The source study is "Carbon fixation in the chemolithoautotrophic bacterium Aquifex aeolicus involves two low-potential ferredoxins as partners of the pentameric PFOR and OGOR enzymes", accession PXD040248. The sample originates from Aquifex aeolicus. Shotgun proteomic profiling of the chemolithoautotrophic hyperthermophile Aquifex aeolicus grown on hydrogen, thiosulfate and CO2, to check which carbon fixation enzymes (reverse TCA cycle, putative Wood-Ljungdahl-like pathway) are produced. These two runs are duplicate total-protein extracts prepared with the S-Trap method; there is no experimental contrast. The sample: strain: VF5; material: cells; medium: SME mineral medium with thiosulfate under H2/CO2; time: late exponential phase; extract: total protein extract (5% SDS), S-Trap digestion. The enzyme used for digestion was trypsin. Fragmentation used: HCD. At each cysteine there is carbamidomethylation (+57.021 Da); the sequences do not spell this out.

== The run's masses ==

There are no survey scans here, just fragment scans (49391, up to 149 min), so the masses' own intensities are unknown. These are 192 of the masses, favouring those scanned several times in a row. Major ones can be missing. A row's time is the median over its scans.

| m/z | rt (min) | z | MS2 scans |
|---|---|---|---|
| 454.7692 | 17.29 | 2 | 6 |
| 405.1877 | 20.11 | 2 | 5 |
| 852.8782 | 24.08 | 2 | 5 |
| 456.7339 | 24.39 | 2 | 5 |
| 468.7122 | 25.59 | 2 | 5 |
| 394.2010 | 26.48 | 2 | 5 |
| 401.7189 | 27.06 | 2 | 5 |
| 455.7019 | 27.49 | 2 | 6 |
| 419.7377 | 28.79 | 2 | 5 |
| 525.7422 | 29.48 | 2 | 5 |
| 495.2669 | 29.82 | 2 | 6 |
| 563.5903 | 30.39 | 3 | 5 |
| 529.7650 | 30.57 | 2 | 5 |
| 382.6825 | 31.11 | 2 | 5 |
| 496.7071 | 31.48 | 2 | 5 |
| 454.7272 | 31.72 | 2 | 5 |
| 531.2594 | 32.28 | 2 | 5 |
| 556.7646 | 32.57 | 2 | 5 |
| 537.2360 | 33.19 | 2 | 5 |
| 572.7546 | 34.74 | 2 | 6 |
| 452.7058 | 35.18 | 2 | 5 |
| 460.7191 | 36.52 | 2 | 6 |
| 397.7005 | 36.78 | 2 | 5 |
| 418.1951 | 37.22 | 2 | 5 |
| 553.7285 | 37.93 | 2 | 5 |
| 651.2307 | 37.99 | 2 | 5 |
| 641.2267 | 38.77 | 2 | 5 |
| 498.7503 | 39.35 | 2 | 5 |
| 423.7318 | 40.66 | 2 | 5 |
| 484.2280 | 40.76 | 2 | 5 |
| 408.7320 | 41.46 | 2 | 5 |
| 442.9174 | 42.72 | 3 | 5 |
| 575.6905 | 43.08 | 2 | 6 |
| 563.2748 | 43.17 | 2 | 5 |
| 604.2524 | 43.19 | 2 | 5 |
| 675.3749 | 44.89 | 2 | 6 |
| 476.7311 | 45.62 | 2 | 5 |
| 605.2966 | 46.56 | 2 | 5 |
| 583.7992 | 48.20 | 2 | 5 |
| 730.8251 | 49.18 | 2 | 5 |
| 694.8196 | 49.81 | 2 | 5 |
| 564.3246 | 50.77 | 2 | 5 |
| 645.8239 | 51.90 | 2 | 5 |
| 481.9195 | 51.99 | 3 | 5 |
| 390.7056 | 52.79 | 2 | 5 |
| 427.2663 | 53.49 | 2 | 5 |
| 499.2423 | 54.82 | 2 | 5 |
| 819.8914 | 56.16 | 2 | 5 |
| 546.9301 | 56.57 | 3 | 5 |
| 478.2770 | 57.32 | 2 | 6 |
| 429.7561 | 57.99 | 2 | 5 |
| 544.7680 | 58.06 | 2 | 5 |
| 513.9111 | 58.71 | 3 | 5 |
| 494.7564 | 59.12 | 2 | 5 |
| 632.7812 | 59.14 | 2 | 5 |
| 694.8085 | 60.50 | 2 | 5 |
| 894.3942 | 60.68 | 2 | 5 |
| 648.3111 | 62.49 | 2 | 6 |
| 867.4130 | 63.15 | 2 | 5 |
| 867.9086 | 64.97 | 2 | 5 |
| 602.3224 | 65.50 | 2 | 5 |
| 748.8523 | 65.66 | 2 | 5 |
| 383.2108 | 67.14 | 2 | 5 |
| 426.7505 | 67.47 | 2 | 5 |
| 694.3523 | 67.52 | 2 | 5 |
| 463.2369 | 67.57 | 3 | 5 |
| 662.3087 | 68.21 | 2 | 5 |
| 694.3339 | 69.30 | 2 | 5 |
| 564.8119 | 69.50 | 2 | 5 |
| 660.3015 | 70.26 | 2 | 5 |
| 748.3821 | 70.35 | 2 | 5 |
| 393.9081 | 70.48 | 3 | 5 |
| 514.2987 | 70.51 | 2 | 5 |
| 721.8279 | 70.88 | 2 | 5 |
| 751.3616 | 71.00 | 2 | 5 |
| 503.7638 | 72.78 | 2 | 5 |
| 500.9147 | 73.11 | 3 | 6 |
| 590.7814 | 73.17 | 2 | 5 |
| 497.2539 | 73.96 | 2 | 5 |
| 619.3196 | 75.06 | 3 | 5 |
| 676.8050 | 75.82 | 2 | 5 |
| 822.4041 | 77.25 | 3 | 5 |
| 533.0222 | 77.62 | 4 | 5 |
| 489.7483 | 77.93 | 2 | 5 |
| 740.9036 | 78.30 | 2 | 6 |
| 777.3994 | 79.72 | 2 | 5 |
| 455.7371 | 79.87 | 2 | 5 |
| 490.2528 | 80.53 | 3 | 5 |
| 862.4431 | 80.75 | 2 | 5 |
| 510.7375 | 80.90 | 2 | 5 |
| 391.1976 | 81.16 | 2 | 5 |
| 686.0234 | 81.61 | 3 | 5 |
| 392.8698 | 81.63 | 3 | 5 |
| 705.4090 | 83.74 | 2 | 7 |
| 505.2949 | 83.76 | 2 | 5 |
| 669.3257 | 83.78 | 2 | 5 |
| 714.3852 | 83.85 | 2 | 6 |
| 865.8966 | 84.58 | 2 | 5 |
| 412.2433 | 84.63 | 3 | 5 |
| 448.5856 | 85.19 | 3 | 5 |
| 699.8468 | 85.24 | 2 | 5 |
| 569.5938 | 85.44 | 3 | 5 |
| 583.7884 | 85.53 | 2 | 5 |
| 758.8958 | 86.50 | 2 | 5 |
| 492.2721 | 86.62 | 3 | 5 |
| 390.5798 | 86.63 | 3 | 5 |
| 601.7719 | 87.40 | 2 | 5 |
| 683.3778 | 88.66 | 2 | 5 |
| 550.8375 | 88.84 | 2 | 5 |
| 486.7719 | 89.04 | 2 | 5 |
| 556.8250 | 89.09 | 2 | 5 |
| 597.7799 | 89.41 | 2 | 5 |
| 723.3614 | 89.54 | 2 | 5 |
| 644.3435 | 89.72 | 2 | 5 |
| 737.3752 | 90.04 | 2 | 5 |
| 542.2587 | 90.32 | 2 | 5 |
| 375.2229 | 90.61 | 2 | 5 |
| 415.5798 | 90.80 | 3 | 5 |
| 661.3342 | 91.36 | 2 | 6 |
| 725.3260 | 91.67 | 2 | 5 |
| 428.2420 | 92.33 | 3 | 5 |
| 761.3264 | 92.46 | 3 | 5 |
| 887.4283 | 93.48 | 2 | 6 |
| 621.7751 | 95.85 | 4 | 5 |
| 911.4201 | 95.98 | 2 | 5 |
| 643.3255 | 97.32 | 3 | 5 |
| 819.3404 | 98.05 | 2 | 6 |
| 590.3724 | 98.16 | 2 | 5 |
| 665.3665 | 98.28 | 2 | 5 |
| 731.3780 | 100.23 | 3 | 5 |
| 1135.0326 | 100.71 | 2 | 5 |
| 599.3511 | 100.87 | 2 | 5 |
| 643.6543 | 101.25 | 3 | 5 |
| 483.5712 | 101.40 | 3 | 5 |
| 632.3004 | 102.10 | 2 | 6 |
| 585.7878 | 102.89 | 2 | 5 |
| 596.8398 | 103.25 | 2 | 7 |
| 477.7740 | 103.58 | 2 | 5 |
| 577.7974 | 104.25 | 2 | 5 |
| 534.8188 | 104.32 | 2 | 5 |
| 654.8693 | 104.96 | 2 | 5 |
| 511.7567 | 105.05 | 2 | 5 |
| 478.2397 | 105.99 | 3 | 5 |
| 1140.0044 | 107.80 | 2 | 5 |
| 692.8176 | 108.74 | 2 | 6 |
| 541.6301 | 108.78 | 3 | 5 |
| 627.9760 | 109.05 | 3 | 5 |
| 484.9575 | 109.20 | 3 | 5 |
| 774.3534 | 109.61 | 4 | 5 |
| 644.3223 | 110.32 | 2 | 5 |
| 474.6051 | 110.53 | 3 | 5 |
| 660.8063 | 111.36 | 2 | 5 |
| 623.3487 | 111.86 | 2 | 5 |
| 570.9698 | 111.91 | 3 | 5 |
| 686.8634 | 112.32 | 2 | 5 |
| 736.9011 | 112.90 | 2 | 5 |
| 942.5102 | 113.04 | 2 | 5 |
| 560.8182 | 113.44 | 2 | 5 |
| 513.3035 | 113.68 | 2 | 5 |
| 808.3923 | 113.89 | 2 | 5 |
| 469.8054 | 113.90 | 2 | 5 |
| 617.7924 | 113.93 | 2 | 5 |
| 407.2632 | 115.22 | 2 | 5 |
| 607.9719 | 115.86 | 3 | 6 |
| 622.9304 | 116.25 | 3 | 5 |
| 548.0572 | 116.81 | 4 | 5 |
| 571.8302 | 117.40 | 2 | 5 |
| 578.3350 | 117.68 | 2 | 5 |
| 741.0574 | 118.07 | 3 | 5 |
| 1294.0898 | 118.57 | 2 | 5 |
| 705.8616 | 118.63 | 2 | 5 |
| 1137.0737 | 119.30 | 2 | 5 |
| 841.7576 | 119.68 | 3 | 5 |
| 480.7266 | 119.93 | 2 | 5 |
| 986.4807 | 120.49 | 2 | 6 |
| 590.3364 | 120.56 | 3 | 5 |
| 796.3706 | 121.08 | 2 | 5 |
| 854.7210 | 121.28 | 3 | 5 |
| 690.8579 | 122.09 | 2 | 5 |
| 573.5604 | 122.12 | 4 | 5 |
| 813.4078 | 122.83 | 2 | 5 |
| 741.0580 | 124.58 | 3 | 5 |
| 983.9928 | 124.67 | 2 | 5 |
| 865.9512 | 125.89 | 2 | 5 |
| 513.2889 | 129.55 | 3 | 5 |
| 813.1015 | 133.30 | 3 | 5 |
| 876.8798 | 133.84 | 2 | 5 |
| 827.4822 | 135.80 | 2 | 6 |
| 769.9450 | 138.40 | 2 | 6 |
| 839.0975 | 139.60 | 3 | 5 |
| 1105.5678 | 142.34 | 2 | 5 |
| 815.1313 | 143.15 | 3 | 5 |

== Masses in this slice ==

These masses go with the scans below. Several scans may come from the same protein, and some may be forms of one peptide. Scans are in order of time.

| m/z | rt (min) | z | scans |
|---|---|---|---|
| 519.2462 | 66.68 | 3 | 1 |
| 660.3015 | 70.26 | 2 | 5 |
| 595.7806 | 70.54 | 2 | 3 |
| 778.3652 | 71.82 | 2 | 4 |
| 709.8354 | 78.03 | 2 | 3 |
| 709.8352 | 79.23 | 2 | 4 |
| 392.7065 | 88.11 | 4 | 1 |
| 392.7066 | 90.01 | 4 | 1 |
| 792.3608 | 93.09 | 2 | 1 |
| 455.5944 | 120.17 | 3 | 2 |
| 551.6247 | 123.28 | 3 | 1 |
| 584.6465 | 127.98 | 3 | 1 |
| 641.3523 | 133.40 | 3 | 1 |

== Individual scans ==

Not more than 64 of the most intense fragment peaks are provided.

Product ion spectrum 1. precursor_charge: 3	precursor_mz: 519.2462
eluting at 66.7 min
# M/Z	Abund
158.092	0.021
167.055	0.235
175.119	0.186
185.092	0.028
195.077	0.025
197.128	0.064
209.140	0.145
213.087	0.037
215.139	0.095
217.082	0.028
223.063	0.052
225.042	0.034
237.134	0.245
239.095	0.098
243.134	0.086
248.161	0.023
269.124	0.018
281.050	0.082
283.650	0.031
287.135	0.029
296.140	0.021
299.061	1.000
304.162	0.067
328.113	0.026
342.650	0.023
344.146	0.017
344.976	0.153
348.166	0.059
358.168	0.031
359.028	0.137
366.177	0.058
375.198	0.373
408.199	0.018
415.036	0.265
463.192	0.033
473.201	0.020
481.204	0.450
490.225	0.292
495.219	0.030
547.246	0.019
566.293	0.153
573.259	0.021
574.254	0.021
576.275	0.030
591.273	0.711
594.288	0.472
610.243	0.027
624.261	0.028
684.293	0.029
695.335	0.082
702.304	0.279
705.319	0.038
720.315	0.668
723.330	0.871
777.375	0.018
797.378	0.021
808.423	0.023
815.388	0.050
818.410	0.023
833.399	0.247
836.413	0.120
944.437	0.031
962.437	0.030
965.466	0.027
Leading candidate: HVEDIEIETDAER 99%
Explained peaks: 158.09 = y1-NH3; 175.12 = y1; 209.14 = a2; 215.14 = IE-CO internal; 217.08 = TD internal; 237.13 = b2; 243.13 = IE internal; 287.14 = y2-NH3; 296.14 = y5²⁺; 304.16 = y2; 344.15 = VED internal; 348.17 = b3-H2O; 358.17 = y3-NH3; 366.18 = b3; 375.20 = y3; 408.20 = y7-H2O²⁺; 463.19 = b4-H2O; 473.20 = y4-NH3; 481.20 = b4; 490.23 = y4; 566.29 = a5; 573.26 = y5-H2O; 576.28 = b5-H2O; 591.27 = y5; 594.29 = b5; 695.34 = a6; 702.30 = y6-H2O; 705.32 = b6-H2O; 720.32 = y6; 723.33 = b6; 808.42 = a7; 815.39 = y7-H2O; 818.41 = b7-H2O; 833.40 = y7; 836.41 = b7; 944.44 = y8-H2O; 962.44 = y8

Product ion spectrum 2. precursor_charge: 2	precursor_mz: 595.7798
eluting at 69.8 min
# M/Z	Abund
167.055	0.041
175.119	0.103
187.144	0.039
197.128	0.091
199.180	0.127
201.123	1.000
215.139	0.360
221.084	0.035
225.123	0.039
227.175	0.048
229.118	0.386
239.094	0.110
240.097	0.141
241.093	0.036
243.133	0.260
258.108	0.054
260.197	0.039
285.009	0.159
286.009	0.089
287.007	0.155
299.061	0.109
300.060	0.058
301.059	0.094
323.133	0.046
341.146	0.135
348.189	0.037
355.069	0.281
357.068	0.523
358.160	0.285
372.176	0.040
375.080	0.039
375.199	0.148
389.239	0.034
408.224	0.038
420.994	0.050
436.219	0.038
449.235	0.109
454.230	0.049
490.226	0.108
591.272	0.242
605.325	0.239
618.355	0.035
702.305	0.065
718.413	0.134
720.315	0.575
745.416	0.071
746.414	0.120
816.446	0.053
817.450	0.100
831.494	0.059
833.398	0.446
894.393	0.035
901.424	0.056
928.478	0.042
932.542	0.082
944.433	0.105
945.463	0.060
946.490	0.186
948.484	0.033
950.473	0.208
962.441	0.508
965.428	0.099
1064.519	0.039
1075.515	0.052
Against scan 1, this peptide measures about 365.17 Da lighter. Recurring here: scan 1's y1, y3, y4, y5, y6, y7 and y8. Moved by the same mass: that scan's b5 to 229.12 (b2 here), b6 to 358.16 (b3 here).
Leading candidate: DIEIETDAER 99%
Explained peaks: 175.12 = y1; 201.12 = a2; 215.14 = IE-CO internal; 225.12 = IE-H2O internal; 229.12 = b2; 243.13 = IE internal; 358.16 = b3; 372.18 = EIE internal; 375.20 = y3; 490.23 = y4; 591.27 = y5; 702.31 = y6-H2O; 720.32 = y6; 833.40 = y7; 944.43 = y8-H2O; 962.44 = y8; 1075.52 = y9

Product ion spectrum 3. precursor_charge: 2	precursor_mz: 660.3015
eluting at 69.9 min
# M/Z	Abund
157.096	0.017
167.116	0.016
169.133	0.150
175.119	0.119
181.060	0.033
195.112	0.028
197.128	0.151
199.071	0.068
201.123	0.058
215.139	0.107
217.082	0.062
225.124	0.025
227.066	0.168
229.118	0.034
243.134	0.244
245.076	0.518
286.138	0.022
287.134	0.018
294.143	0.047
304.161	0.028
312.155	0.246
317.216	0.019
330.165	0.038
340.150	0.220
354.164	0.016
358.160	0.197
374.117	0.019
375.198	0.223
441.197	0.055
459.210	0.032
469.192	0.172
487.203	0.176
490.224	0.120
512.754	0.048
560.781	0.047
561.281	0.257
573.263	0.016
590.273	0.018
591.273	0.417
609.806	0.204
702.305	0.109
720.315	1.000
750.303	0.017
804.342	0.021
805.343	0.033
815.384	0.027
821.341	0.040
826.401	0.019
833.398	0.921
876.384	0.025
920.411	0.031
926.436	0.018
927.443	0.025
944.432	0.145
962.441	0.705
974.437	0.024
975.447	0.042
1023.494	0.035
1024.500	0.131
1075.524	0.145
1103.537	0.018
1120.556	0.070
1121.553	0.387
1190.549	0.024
Against scan 2, this peptide measures about 129.04 Da heavier. The peaks in common include that scan's y1, y3, y4, y5, y6, y7, y8 and y9. Shifted by that mass: that scan's b2 to 358.16 (b3 here), b3 to 487.20 (b4 here).
Leading candidate: EDIEIETDAER 99%
Explained peaks: 175.12 = y1; 201.12 = DI-CO internal; 215.14 = IE-CO internal; 217.08 = a2; 225.12 = IE-H2O internal; 227.07 = b2-H2O; 229.12 = DI internal; 243.13 = IE internal; 245.08 = b2; 287.13 = y2-NH3; 304.16 = y2; 330.17 = a3; 340.15 = b3-H2O; 358.16 = b3; 375.20 = y3; 459.21 = a4; 469.19 = b4-H2O; 487.20 = b4; 490.22 = y4; 573.26 = y5-H2O; 591.27 = y5; 702.31 = y6-H2O; 720.32 = y6; 815.38 = y7-H2O; 833.40 = y7; 944.43 = y8-H2O; 962.44 = y8; 1075.52 = y9; 1190.55 = y10

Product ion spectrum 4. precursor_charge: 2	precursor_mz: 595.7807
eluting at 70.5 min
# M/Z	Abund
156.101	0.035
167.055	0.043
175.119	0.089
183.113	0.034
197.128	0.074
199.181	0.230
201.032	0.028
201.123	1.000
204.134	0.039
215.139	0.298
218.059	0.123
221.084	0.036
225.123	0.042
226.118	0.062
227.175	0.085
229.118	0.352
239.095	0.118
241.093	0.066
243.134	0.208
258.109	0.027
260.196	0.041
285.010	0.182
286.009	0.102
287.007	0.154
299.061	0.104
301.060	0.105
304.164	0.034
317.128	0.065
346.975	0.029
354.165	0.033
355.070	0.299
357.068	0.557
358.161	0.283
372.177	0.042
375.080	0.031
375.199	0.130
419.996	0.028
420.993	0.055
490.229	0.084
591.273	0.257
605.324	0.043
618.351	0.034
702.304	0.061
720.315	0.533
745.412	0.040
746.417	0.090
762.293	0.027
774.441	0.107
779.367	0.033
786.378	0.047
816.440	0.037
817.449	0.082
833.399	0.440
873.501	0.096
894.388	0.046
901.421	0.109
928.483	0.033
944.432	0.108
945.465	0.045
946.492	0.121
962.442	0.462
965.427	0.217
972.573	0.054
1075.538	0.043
Same precursor as scan 2. The peaks in common include that scan's b3, y1, y3, y4, y5, y6, y7 and y8.
Leading candidate: DIEIETDAER 99%
Explained peaks: 175.12 = y1; 201.12 = a2; 215.14 = IE-CO internal; 225.12 = IE-H2O internal; 229.12 = b2; 243.13 = IE internal; 304.16 = y2; 354.17 = EIE-H2O internal; 358.16 = b3; 372.18 = EIE internal; 375.20 = y3; 490.23 = y4; 591.27 = y5; 702.30 = y6-H2O; 720.32 = y6; 833.40 = y7; 944.43 = y8-H2O; 962.44 = y8

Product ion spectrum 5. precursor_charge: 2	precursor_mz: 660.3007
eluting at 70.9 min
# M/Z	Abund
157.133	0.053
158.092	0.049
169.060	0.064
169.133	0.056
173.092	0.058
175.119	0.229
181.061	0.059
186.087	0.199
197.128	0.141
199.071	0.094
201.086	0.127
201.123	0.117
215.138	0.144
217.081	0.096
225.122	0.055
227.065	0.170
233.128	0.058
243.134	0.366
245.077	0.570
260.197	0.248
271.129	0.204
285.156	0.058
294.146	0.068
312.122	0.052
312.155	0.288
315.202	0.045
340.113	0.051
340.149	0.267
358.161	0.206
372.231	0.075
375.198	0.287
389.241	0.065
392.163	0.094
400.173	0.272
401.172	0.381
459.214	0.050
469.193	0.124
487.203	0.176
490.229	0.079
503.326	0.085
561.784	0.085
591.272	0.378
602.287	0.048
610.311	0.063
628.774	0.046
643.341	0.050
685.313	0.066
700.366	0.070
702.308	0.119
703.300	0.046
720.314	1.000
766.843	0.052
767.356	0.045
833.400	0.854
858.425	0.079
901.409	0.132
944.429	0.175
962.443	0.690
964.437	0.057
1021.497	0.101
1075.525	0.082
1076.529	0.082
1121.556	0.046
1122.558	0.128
Same precursor as scan 3. The peaks in common include that scan's y1, y3, y4, y5, y6, y7, y8 and y9.
Leading candidate: EDIEIETDAER 99%
Explained peaks: 158.09 = y1-NH3; 173.09 = AE-CO internal; 175.12 = y1; 201.09 = AE internal; 215.14 = IE-CO internal; 217.08 = a2; 225.12 = IE-H2O internal; 227.07 = b2-H2O; 243.13 = IE internal; 245.08 = b2; 340.15 = b3-H2O; 358.16 = b3; 375.20 = y3; 469.19 = b4-H2O; 487.20 = b4; 490.23 = y4; 591.27 = y5; 702.31 = y6-H2O; 720.31 = y6; 833.40 = y7; 944.43 = y8-H2O; 962.44 = y8; 1075.53 = y9; 1076.53 = y9 13C

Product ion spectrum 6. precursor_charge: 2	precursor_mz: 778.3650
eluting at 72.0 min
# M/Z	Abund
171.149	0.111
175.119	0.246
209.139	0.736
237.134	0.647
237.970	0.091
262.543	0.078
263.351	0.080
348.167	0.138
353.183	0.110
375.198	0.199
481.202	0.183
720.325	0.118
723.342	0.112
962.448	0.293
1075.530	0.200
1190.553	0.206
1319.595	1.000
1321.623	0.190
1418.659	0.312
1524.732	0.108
The same neutral mass as scan 1, at another charge, but 5 min later. Shared peaks include that scan's b2, b4, b6, y1, y3, y6 and y8.
Leading candidate: HVEDIEIETDAER 99%
Explained peaks: 175.12 = y1; 209.14 = a2; 237.13 = b2; 348.17 = b3-H2O; 375.20 = y3; 481.20 = b4; 720.33 = y6; 723.34 = b6; 962.45 = y8; 1075.53 = y9; 1190.55 = y10; 1319.60 = y11; 1418.66 = y12

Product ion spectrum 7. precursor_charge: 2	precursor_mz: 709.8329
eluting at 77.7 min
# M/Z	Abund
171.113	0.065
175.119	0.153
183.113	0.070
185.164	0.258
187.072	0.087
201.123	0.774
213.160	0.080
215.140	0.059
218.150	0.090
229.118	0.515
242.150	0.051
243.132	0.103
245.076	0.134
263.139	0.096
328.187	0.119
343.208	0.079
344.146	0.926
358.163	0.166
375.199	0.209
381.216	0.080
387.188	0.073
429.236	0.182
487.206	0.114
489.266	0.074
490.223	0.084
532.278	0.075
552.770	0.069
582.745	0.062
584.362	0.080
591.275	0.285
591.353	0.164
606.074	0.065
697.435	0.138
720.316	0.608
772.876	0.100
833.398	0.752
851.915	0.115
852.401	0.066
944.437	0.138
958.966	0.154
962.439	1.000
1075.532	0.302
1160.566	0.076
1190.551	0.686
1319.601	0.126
Against scan 3, the neutral mass is about 99.06 Da heavier. Recurring here: that scan's y3, y4, y5, y6, y7, y8, y9 and y10. Moved by the same mass: scan 3's b2 to 344.15 (b3 here).
Leading candidate: VEDIEIETDAER 99%
Explained peaks: 175.12 = y1; 187.07 = DA internal; 201.12 = a2; 215.14 = IE-CO internal; 229.12 = b2; 243.13 = IE internal; 245.08 = ED internal; 344.15 = b3; 358.16 = EDI internal; 375.20 = y3; 487.21 = EDIE internal; 490.22 = y4; 591.28 = y5; 720.32 = y6; 833.40 = y7; 944.44 = y8-H2O; 962.44 = y8; 1075.53 = y9; 1190.55 = y10; 1319.60 = y11

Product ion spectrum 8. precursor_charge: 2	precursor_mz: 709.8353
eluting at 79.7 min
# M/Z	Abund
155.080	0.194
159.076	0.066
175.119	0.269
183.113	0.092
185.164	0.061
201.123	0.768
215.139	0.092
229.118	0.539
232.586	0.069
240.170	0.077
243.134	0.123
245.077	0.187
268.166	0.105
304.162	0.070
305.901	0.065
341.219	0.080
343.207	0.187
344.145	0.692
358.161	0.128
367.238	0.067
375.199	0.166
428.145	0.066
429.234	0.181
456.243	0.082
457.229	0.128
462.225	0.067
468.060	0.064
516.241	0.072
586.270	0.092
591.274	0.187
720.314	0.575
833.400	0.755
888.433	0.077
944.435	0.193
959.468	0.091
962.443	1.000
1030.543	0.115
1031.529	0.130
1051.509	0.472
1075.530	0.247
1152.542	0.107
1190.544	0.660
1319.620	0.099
Same precursor as scan 7, but 2 min later. The peaks in common include that scan's y1, y3, y5, y6, y7, y8, y9 and y10.
Leading candidate: VEDIEIETDAER 99%
Explained peaks: 175.12 = y1; 201.12 = a2; 215.14 = IE-CO internal; 229.12 = b2; 243.13 = IE internal; 245.08 = ED internal; 304.16 = y2; 344.15 = b3; 358.16 = EDI internal; 375.20 = y3; 429.23 = a4; 457.23 = b4; 586.27 = b5; 591.27 = y5; 720.31 = y6; 833.40 = y7; 944.44 = y8-H2O; 962.44 = y8; 1075.53 = y9; 1190.54 = y10

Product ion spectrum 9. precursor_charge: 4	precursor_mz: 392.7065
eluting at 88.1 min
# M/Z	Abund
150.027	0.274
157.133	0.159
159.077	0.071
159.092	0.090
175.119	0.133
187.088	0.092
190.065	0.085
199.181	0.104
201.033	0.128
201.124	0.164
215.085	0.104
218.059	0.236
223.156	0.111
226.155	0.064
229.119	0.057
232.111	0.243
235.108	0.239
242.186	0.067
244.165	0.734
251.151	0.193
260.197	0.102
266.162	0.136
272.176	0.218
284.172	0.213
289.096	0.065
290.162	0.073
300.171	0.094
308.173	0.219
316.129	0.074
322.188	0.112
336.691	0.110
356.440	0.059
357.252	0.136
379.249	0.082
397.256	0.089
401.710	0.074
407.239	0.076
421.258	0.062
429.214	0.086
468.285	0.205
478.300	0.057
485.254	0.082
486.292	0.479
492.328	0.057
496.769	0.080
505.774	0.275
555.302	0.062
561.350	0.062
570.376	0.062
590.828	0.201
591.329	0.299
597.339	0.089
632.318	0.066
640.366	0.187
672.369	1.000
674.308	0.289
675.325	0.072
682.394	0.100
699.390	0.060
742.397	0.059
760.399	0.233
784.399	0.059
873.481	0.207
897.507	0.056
Leading candidate: AGCVGIHLYEALHK 99%
Explained peaks: 266.16 = y2-H2O; 284.17 = y2; 289.10 = b3; 290.16 = y5-H2O²⁺; 308.17 = GIH internal; 322.19 = ALH internal; 397.26 = y3; 407.24 = VGIH internal; 421.26 = GIHL internal; 496.77 = y8-H2O²⁺; 505.77 = y8²⁺; 590.83 = y10²⁺; 597.34 = y5; 640.37 = y11²⁺; 760.40 = y6; 873.48 = y7

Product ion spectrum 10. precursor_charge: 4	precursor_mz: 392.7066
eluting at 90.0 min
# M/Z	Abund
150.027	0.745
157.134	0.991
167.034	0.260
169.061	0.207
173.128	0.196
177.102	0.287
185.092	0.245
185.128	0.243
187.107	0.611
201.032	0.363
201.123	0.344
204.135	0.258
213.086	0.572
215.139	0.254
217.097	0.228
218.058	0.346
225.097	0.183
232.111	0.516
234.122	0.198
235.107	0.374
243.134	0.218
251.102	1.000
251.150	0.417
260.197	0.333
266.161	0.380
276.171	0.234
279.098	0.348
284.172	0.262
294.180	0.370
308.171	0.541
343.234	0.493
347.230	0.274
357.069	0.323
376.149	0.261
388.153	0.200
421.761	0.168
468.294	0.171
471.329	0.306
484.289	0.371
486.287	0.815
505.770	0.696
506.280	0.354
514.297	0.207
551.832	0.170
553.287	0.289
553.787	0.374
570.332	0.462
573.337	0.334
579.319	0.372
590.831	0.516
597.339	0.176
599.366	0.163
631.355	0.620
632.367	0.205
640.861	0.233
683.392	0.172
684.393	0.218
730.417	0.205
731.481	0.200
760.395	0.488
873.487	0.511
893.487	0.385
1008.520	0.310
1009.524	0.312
Same precursor as scan 9, but 2 min later. The peaks in common include scan 9's y2, y5, y6, y7, y8²⁺ and y10²⁺.
Leading candidate: AGCVGIHLYEALHK 99%
Explained peaks: 266.16 = y2-H2O; 284.17 = y2; 468.29 = y4; 505.77 = y8²⁺; 579.32 = y5-H2O; 590.83 = y10²⁺; 597.34 = y5; 631.36 = y11-H2O²⁺; 760.40 = y6; 873.49 = y7

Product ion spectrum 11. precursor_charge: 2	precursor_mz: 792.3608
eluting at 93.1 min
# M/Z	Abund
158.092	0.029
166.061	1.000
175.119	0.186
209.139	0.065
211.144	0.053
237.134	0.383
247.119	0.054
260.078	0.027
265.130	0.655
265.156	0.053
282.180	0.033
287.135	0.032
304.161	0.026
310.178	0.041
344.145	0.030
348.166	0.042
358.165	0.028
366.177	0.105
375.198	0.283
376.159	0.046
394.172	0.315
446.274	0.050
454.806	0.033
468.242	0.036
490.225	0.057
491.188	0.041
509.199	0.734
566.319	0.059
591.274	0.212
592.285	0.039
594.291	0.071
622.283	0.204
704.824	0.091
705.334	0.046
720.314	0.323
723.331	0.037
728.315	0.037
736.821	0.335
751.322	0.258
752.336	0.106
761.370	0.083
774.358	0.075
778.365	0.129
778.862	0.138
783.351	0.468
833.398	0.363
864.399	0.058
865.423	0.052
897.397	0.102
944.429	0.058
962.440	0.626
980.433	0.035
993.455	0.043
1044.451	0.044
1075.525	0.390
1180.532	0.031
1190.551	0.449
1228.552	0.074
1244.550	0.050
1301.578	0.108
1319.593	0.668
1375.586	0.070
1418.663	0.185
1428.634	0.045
Against scan 1, the neutral mass is about 27.99 Da heavier. The peaks in common include that scan's y1, y2, y3, y4, y5, y6, y7 and y8. Shifted by that mass: that scan's b2 to 265.13, b3 to 394.17, b4 to 509.20, b5 to 622.28, b6 to 751.32.
Leading candidate: [Formyl]-HVEDIEIETDAER 90%
Explained peaks: 158.09 = y1-NH3; 166.06 = b1; 175.12 = y1; 237.13 = a2; 247.12 = b2-H2O; 265.13 = b2; 287.14 = y2-NH3; 304.16 = y2; 344.15 = VED internal; 366.18 = a3; 375.20 = y3; 394.17 = b3; 490.23 = y4; 491.19 = b4-H2O; 509.20 = b4; 591.27 = y5; 594.29 = a5; 622.28 = b5; 720.31 = y6; 723.33 = a6; 751.32 = b6; 783.35 = p-H2O²⁺; 833.40 = y7; 944.43 = y8-H2O; 962.44 = y8; 993.46 = b8; 1075.53 = y9; 1190.55 = y10; 1301.58 = y11-H2O; 1319.59 = y11; 1418.66 = y12

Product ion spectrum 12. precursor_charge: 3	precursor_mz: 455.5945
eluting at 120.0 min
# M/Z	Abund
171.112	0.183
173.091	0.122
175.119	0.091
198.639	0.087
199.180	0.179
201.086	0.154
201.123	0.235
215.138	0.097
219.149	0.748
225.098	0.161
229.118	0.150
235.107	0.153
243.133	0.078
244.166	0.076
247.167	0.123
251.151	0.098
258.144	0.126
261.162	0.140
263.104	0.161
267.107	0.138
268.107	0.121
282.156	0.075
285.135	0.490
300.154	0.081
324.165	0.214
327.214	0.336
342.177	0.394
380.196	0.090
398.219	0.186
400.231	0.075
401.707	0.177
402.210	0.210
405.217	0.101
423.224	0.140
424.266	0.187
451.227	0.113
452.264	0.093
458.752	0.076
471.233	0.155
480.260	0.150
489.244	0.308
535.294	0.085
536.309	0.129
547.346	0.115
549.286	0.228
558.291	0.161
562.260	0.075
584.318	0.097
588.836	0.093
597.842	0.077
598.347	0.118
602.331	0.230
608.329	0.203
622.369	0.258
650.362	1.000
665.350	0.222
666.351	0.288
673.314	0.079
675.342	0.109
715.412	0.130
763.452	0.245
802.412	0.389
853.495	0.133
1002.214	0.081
Leading candidate: GIRPPELLFHSV 99%
Explained peaks: 171.11 = b2; 261.16 = b5²⁺; 324.17 = y3-H2O; 327.21 = b3; 342.18 = y3; 398.22 = LFH internal; 424.27 = b4; 471.23 = y4-H2O; 489.24 = y4; 584.32 = y5-H2O; 588.84 = y10-H2O²⁺; 597.84 = y10²⁺; 602.33 = y5; 622.37 = a6; 650.36 = b6; 715.41 = y6; 763.45 = b7

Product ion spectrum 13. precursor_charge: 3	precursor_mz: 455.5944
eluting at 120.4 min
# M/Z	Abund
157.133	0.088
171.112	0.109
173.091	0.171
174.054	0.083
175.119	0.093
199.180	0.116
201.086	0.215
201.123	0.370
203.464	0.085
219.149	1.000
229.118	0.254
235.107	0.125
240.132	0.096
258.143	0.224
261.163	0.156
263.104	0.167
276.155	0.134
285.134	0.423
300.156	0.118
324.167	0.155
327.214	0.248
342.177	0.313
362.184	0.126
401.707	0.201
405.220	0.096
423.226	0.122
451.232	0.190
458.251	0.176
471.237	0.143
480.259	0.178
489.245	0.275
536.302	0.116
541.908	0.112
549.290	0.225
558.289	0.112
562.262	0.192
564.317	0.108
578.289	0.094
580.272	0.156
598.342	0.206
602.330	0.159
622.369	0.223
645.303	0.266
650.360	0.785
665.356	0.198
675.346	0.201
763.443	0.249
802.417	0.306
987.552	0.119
The same precursor as scan 12 and at about the same time. Recurring here: scan 12's b2, b3, b5²⁺, b6, b7, y3, y4 and y5.
Leading candidate: GIRPPELLFHSV 99%
Explained peaks: 171.11 = b2; 261.16 = b5²⁺; 324.17 = y3-H2O; 327.21 = b3; 342.18 = y3; 471.24 = y4-H2O; 480.26 = RPPE internal; 489.25 = y4; 602.33 = y5; 622.37 = a6; 650.36 = b6; 763.44 = b7

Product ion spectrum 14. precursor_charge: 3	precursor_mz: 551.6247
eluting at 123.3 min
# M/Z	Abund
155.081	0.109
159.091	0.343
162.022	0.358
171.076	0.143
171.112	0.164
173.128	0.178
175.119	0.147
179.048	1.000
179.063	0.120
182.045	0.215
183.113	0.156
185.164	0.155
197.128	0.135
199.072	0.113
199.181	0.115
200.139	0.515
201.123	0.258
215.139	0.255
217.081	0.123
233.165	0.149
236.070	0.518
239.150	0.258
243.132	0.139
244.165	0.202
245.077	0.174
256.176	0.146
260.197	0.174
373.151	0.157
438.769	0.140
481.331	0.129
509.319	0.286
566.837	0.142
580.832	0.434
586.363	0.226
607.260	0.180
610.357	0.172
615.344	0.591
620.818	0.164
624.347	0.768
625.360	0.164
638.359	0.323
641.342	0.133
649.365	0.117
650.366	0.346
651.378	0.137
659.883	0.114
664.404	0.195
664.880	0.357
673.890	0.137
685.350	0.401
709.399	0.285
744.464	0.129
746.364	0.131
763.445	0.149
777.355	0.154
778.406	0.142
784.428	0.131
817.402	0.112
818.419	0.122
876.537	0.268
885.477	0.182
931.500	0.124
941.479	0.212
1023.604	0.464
Compared with scan 12, this peptide measures about 288.09 Da heavier. Recurring here: that scan's b2, b6 and b7.
Leading candidate: GIRPPELLFHSVAGC 99%
Explained peaks: 171.11 = b2; 179.05 = y1; 236.07 = y2; 438.77 = b8²⁺; 580.83 = b10²⁺; 615.34 = b11-H2O²⁺; 624.35 = b11²⁺; 650.37 = b6; 664.88 = b12-H2O²⁺; 673.89 = b12²⁺; 709.40 = b13²⁺; 763.45 = b7; 876.54 = b8; 1023.60 = b9

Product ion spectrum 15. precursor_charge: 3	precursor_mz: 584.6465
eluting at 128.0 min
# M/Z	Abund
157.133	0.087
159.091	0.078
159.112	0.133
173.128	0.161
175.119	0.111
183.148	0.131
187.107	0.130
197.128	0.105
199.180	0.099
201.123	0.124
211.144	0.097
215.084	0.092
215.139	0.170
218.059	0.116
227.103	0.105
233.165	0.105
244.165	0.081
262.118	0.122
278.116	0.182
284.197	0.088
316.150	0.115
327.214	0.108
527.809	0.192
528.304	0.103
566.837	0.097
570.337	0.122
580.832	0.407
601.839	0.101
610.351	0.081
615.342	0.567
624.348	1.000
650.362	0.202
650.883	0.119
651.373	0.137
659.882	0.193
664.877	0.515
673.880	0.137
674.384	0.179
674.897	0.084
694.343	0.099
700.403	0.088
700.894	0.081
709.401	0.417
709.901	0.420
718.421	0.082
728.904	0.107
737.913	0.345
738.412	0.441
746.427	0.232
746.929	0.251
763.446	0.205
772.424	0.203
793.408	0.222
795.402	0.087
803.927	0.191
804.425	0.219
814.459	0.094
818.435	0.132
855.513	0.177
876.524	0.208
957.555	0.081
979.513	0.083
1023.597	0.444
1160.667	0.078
Relative to scan 14, this peptide measures about 99.07 Da heavier. The peaks in common include scan 14's b6, b7, b8, b9, b10²⁺, b11²⁺, b12²⁺ and b13²⁺. Moved by the same mass: scan 14's y1 to 278.12 (y2 here).
Leading candidate: GIRPPELLFHSVAGCV 99%
Explained peaks: 159.11 = SV-CO internal; 187.11 = SV internal; 218.06 = GC internal; 227.10 = PE internal; 278.12 = y2; 327.21 = b3; 580.83 = b10²⁺; 615.34 = b11-H2O²⁺; 624.35 = b11²⁺; 650.36 = b6; 664.88 = b12-H2O²⁺; 673.88 = b12²⁺; 674.38 = b12²⁺ 13C; 700.89 = b13-NH3²⁺; 709.40 = b13²⁺; 709.90 = b13²⁺ 13C; 728.90 = b14-H2O²⁺; 737.91 = b14²⁺; 738.41 = b14²⁺ 13C; 763.45 = b7; 876.52 = b8; 1023.60 = b9; 1160.67 = b10

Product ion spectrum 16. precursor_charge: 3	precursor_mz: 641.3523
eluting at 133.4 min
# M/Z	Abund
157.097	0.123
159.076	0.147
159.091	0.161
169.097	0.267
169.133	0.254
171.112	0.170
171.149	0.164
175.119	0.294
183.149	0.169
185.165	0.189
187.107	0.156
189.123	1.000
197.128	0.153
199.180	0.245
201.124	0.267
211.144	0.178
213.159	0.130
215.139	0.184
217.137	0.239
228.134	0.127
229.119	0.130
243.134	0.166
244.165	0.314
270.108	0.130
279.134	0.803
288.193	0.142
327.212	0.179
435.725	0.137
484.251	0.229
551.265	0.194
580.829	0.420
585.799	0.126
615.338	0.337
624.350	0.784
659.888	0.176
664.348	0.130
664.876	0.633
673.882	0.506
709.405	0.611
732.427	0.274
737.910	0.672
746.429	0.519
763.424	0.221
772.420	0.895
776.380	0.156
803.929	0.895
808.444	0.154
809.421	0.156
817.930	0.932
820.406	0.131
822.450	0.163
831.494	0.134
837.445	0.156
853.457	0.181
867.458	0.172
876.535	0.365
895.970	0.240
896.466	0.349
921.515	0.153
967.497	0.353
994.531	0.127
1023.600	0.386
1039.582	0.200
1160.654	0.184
Against scan 15, this peptide measures about 170.12 Da heavier. The peaks in common include that scan's b8, b9, b10, b10²⁺, b11²⁺, b12²⁺, b13²⁺ and b14²⁺.
Leading candidate: GIRPPELLFHSVAGCVGI 90%
Explained peaks: 157.10 = VG internal; 169.10 = SV-H2O internal; 171.11 = b2; 187.11 = SV internal; 189.12 = y2; 215.14 = EL-CO internal; 228.13 = VAG internal; 243.13 = EL internal; 288.19 = y3; 327.21 = b3; 580.83 = b10²⁺; 615.34 = b11-H2O²⁺; 624.35 = b11²⁺; 664.88 = b12-H2O²⁺; 673.88 = b12²⁺; 709.41 = b13²⁺; 737.91 = b14²⁺; 746.43 = b7-NH3; 809.42 = b15-NH3²⁺; 817.93 = b15²⁺; 867.46 = b16²⁺; 876.54 = b8; 895.97 = b17²⁺; 896.47 = b17²⁺ 13C; 1023.60 = b9; 1160.65 = b10

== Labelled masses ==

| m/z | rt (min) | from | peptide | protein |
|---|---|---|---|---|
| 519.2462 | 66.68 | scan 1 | HVEDIEIETDAER | OsmC family peroxiredoxin (O67481) |
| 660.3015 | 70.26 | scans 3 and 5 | EDIEIETDAER | OsmC family peroxiredoxin (O67481) |
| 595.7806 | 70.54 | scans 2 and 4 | DIEIETDAER | OsmC family peroxiredoxin (O67481) |
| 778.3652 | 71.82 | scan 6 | HVEDIEIETDAER | OsmC family peroxiredoxin (O67481) |
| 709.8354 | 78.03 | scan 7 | VEDIEIETDAER | OsmC family peroxiredoxin (O67481) |
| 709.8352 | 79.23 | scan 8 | VEDIEIETDAER | OsmC family peroxiredoxin (O67481) |
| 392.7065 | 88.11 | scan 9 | AGCVGIHLYEALHK | OsmC family peroxiredoxin (O67481) |
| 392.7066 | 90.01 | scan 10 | AGCVGIHLYEALHK | OsmC family peroxiredoxin (O67481) |
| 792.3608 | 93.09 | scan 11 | [Formyl]-HVEDIEIETDAER | OsmC family peroxiredoxin (O67481) |
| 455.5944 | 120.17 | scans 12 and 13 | GIRPPELLFHSV | OsmC family peroxiredoxin (O67481) |
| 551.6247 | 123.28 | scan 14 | GIRPPELLFHSVAGC | OsmC family peroxiredoxin (O67481) |
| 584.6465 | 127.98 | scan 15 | GIRPPELLFHSVAGCV | OsmC family peroxiredoxin (O67481) |
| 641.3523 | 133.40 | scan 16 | GIRPPELLFHSVAGCVGI | OsmC family peroxiredoxin (O67481) |

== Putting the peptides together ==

- Scans 1, 2, 3, 4, 5, 6, 7, 8, 9, 10, 11, 12, 13, 14, 15 and 16: 9 peptides of OsmC family peroxiredoxin (aq_1515, O67481). These scans cover residues 37-62 and 66-78 of its 138 residues.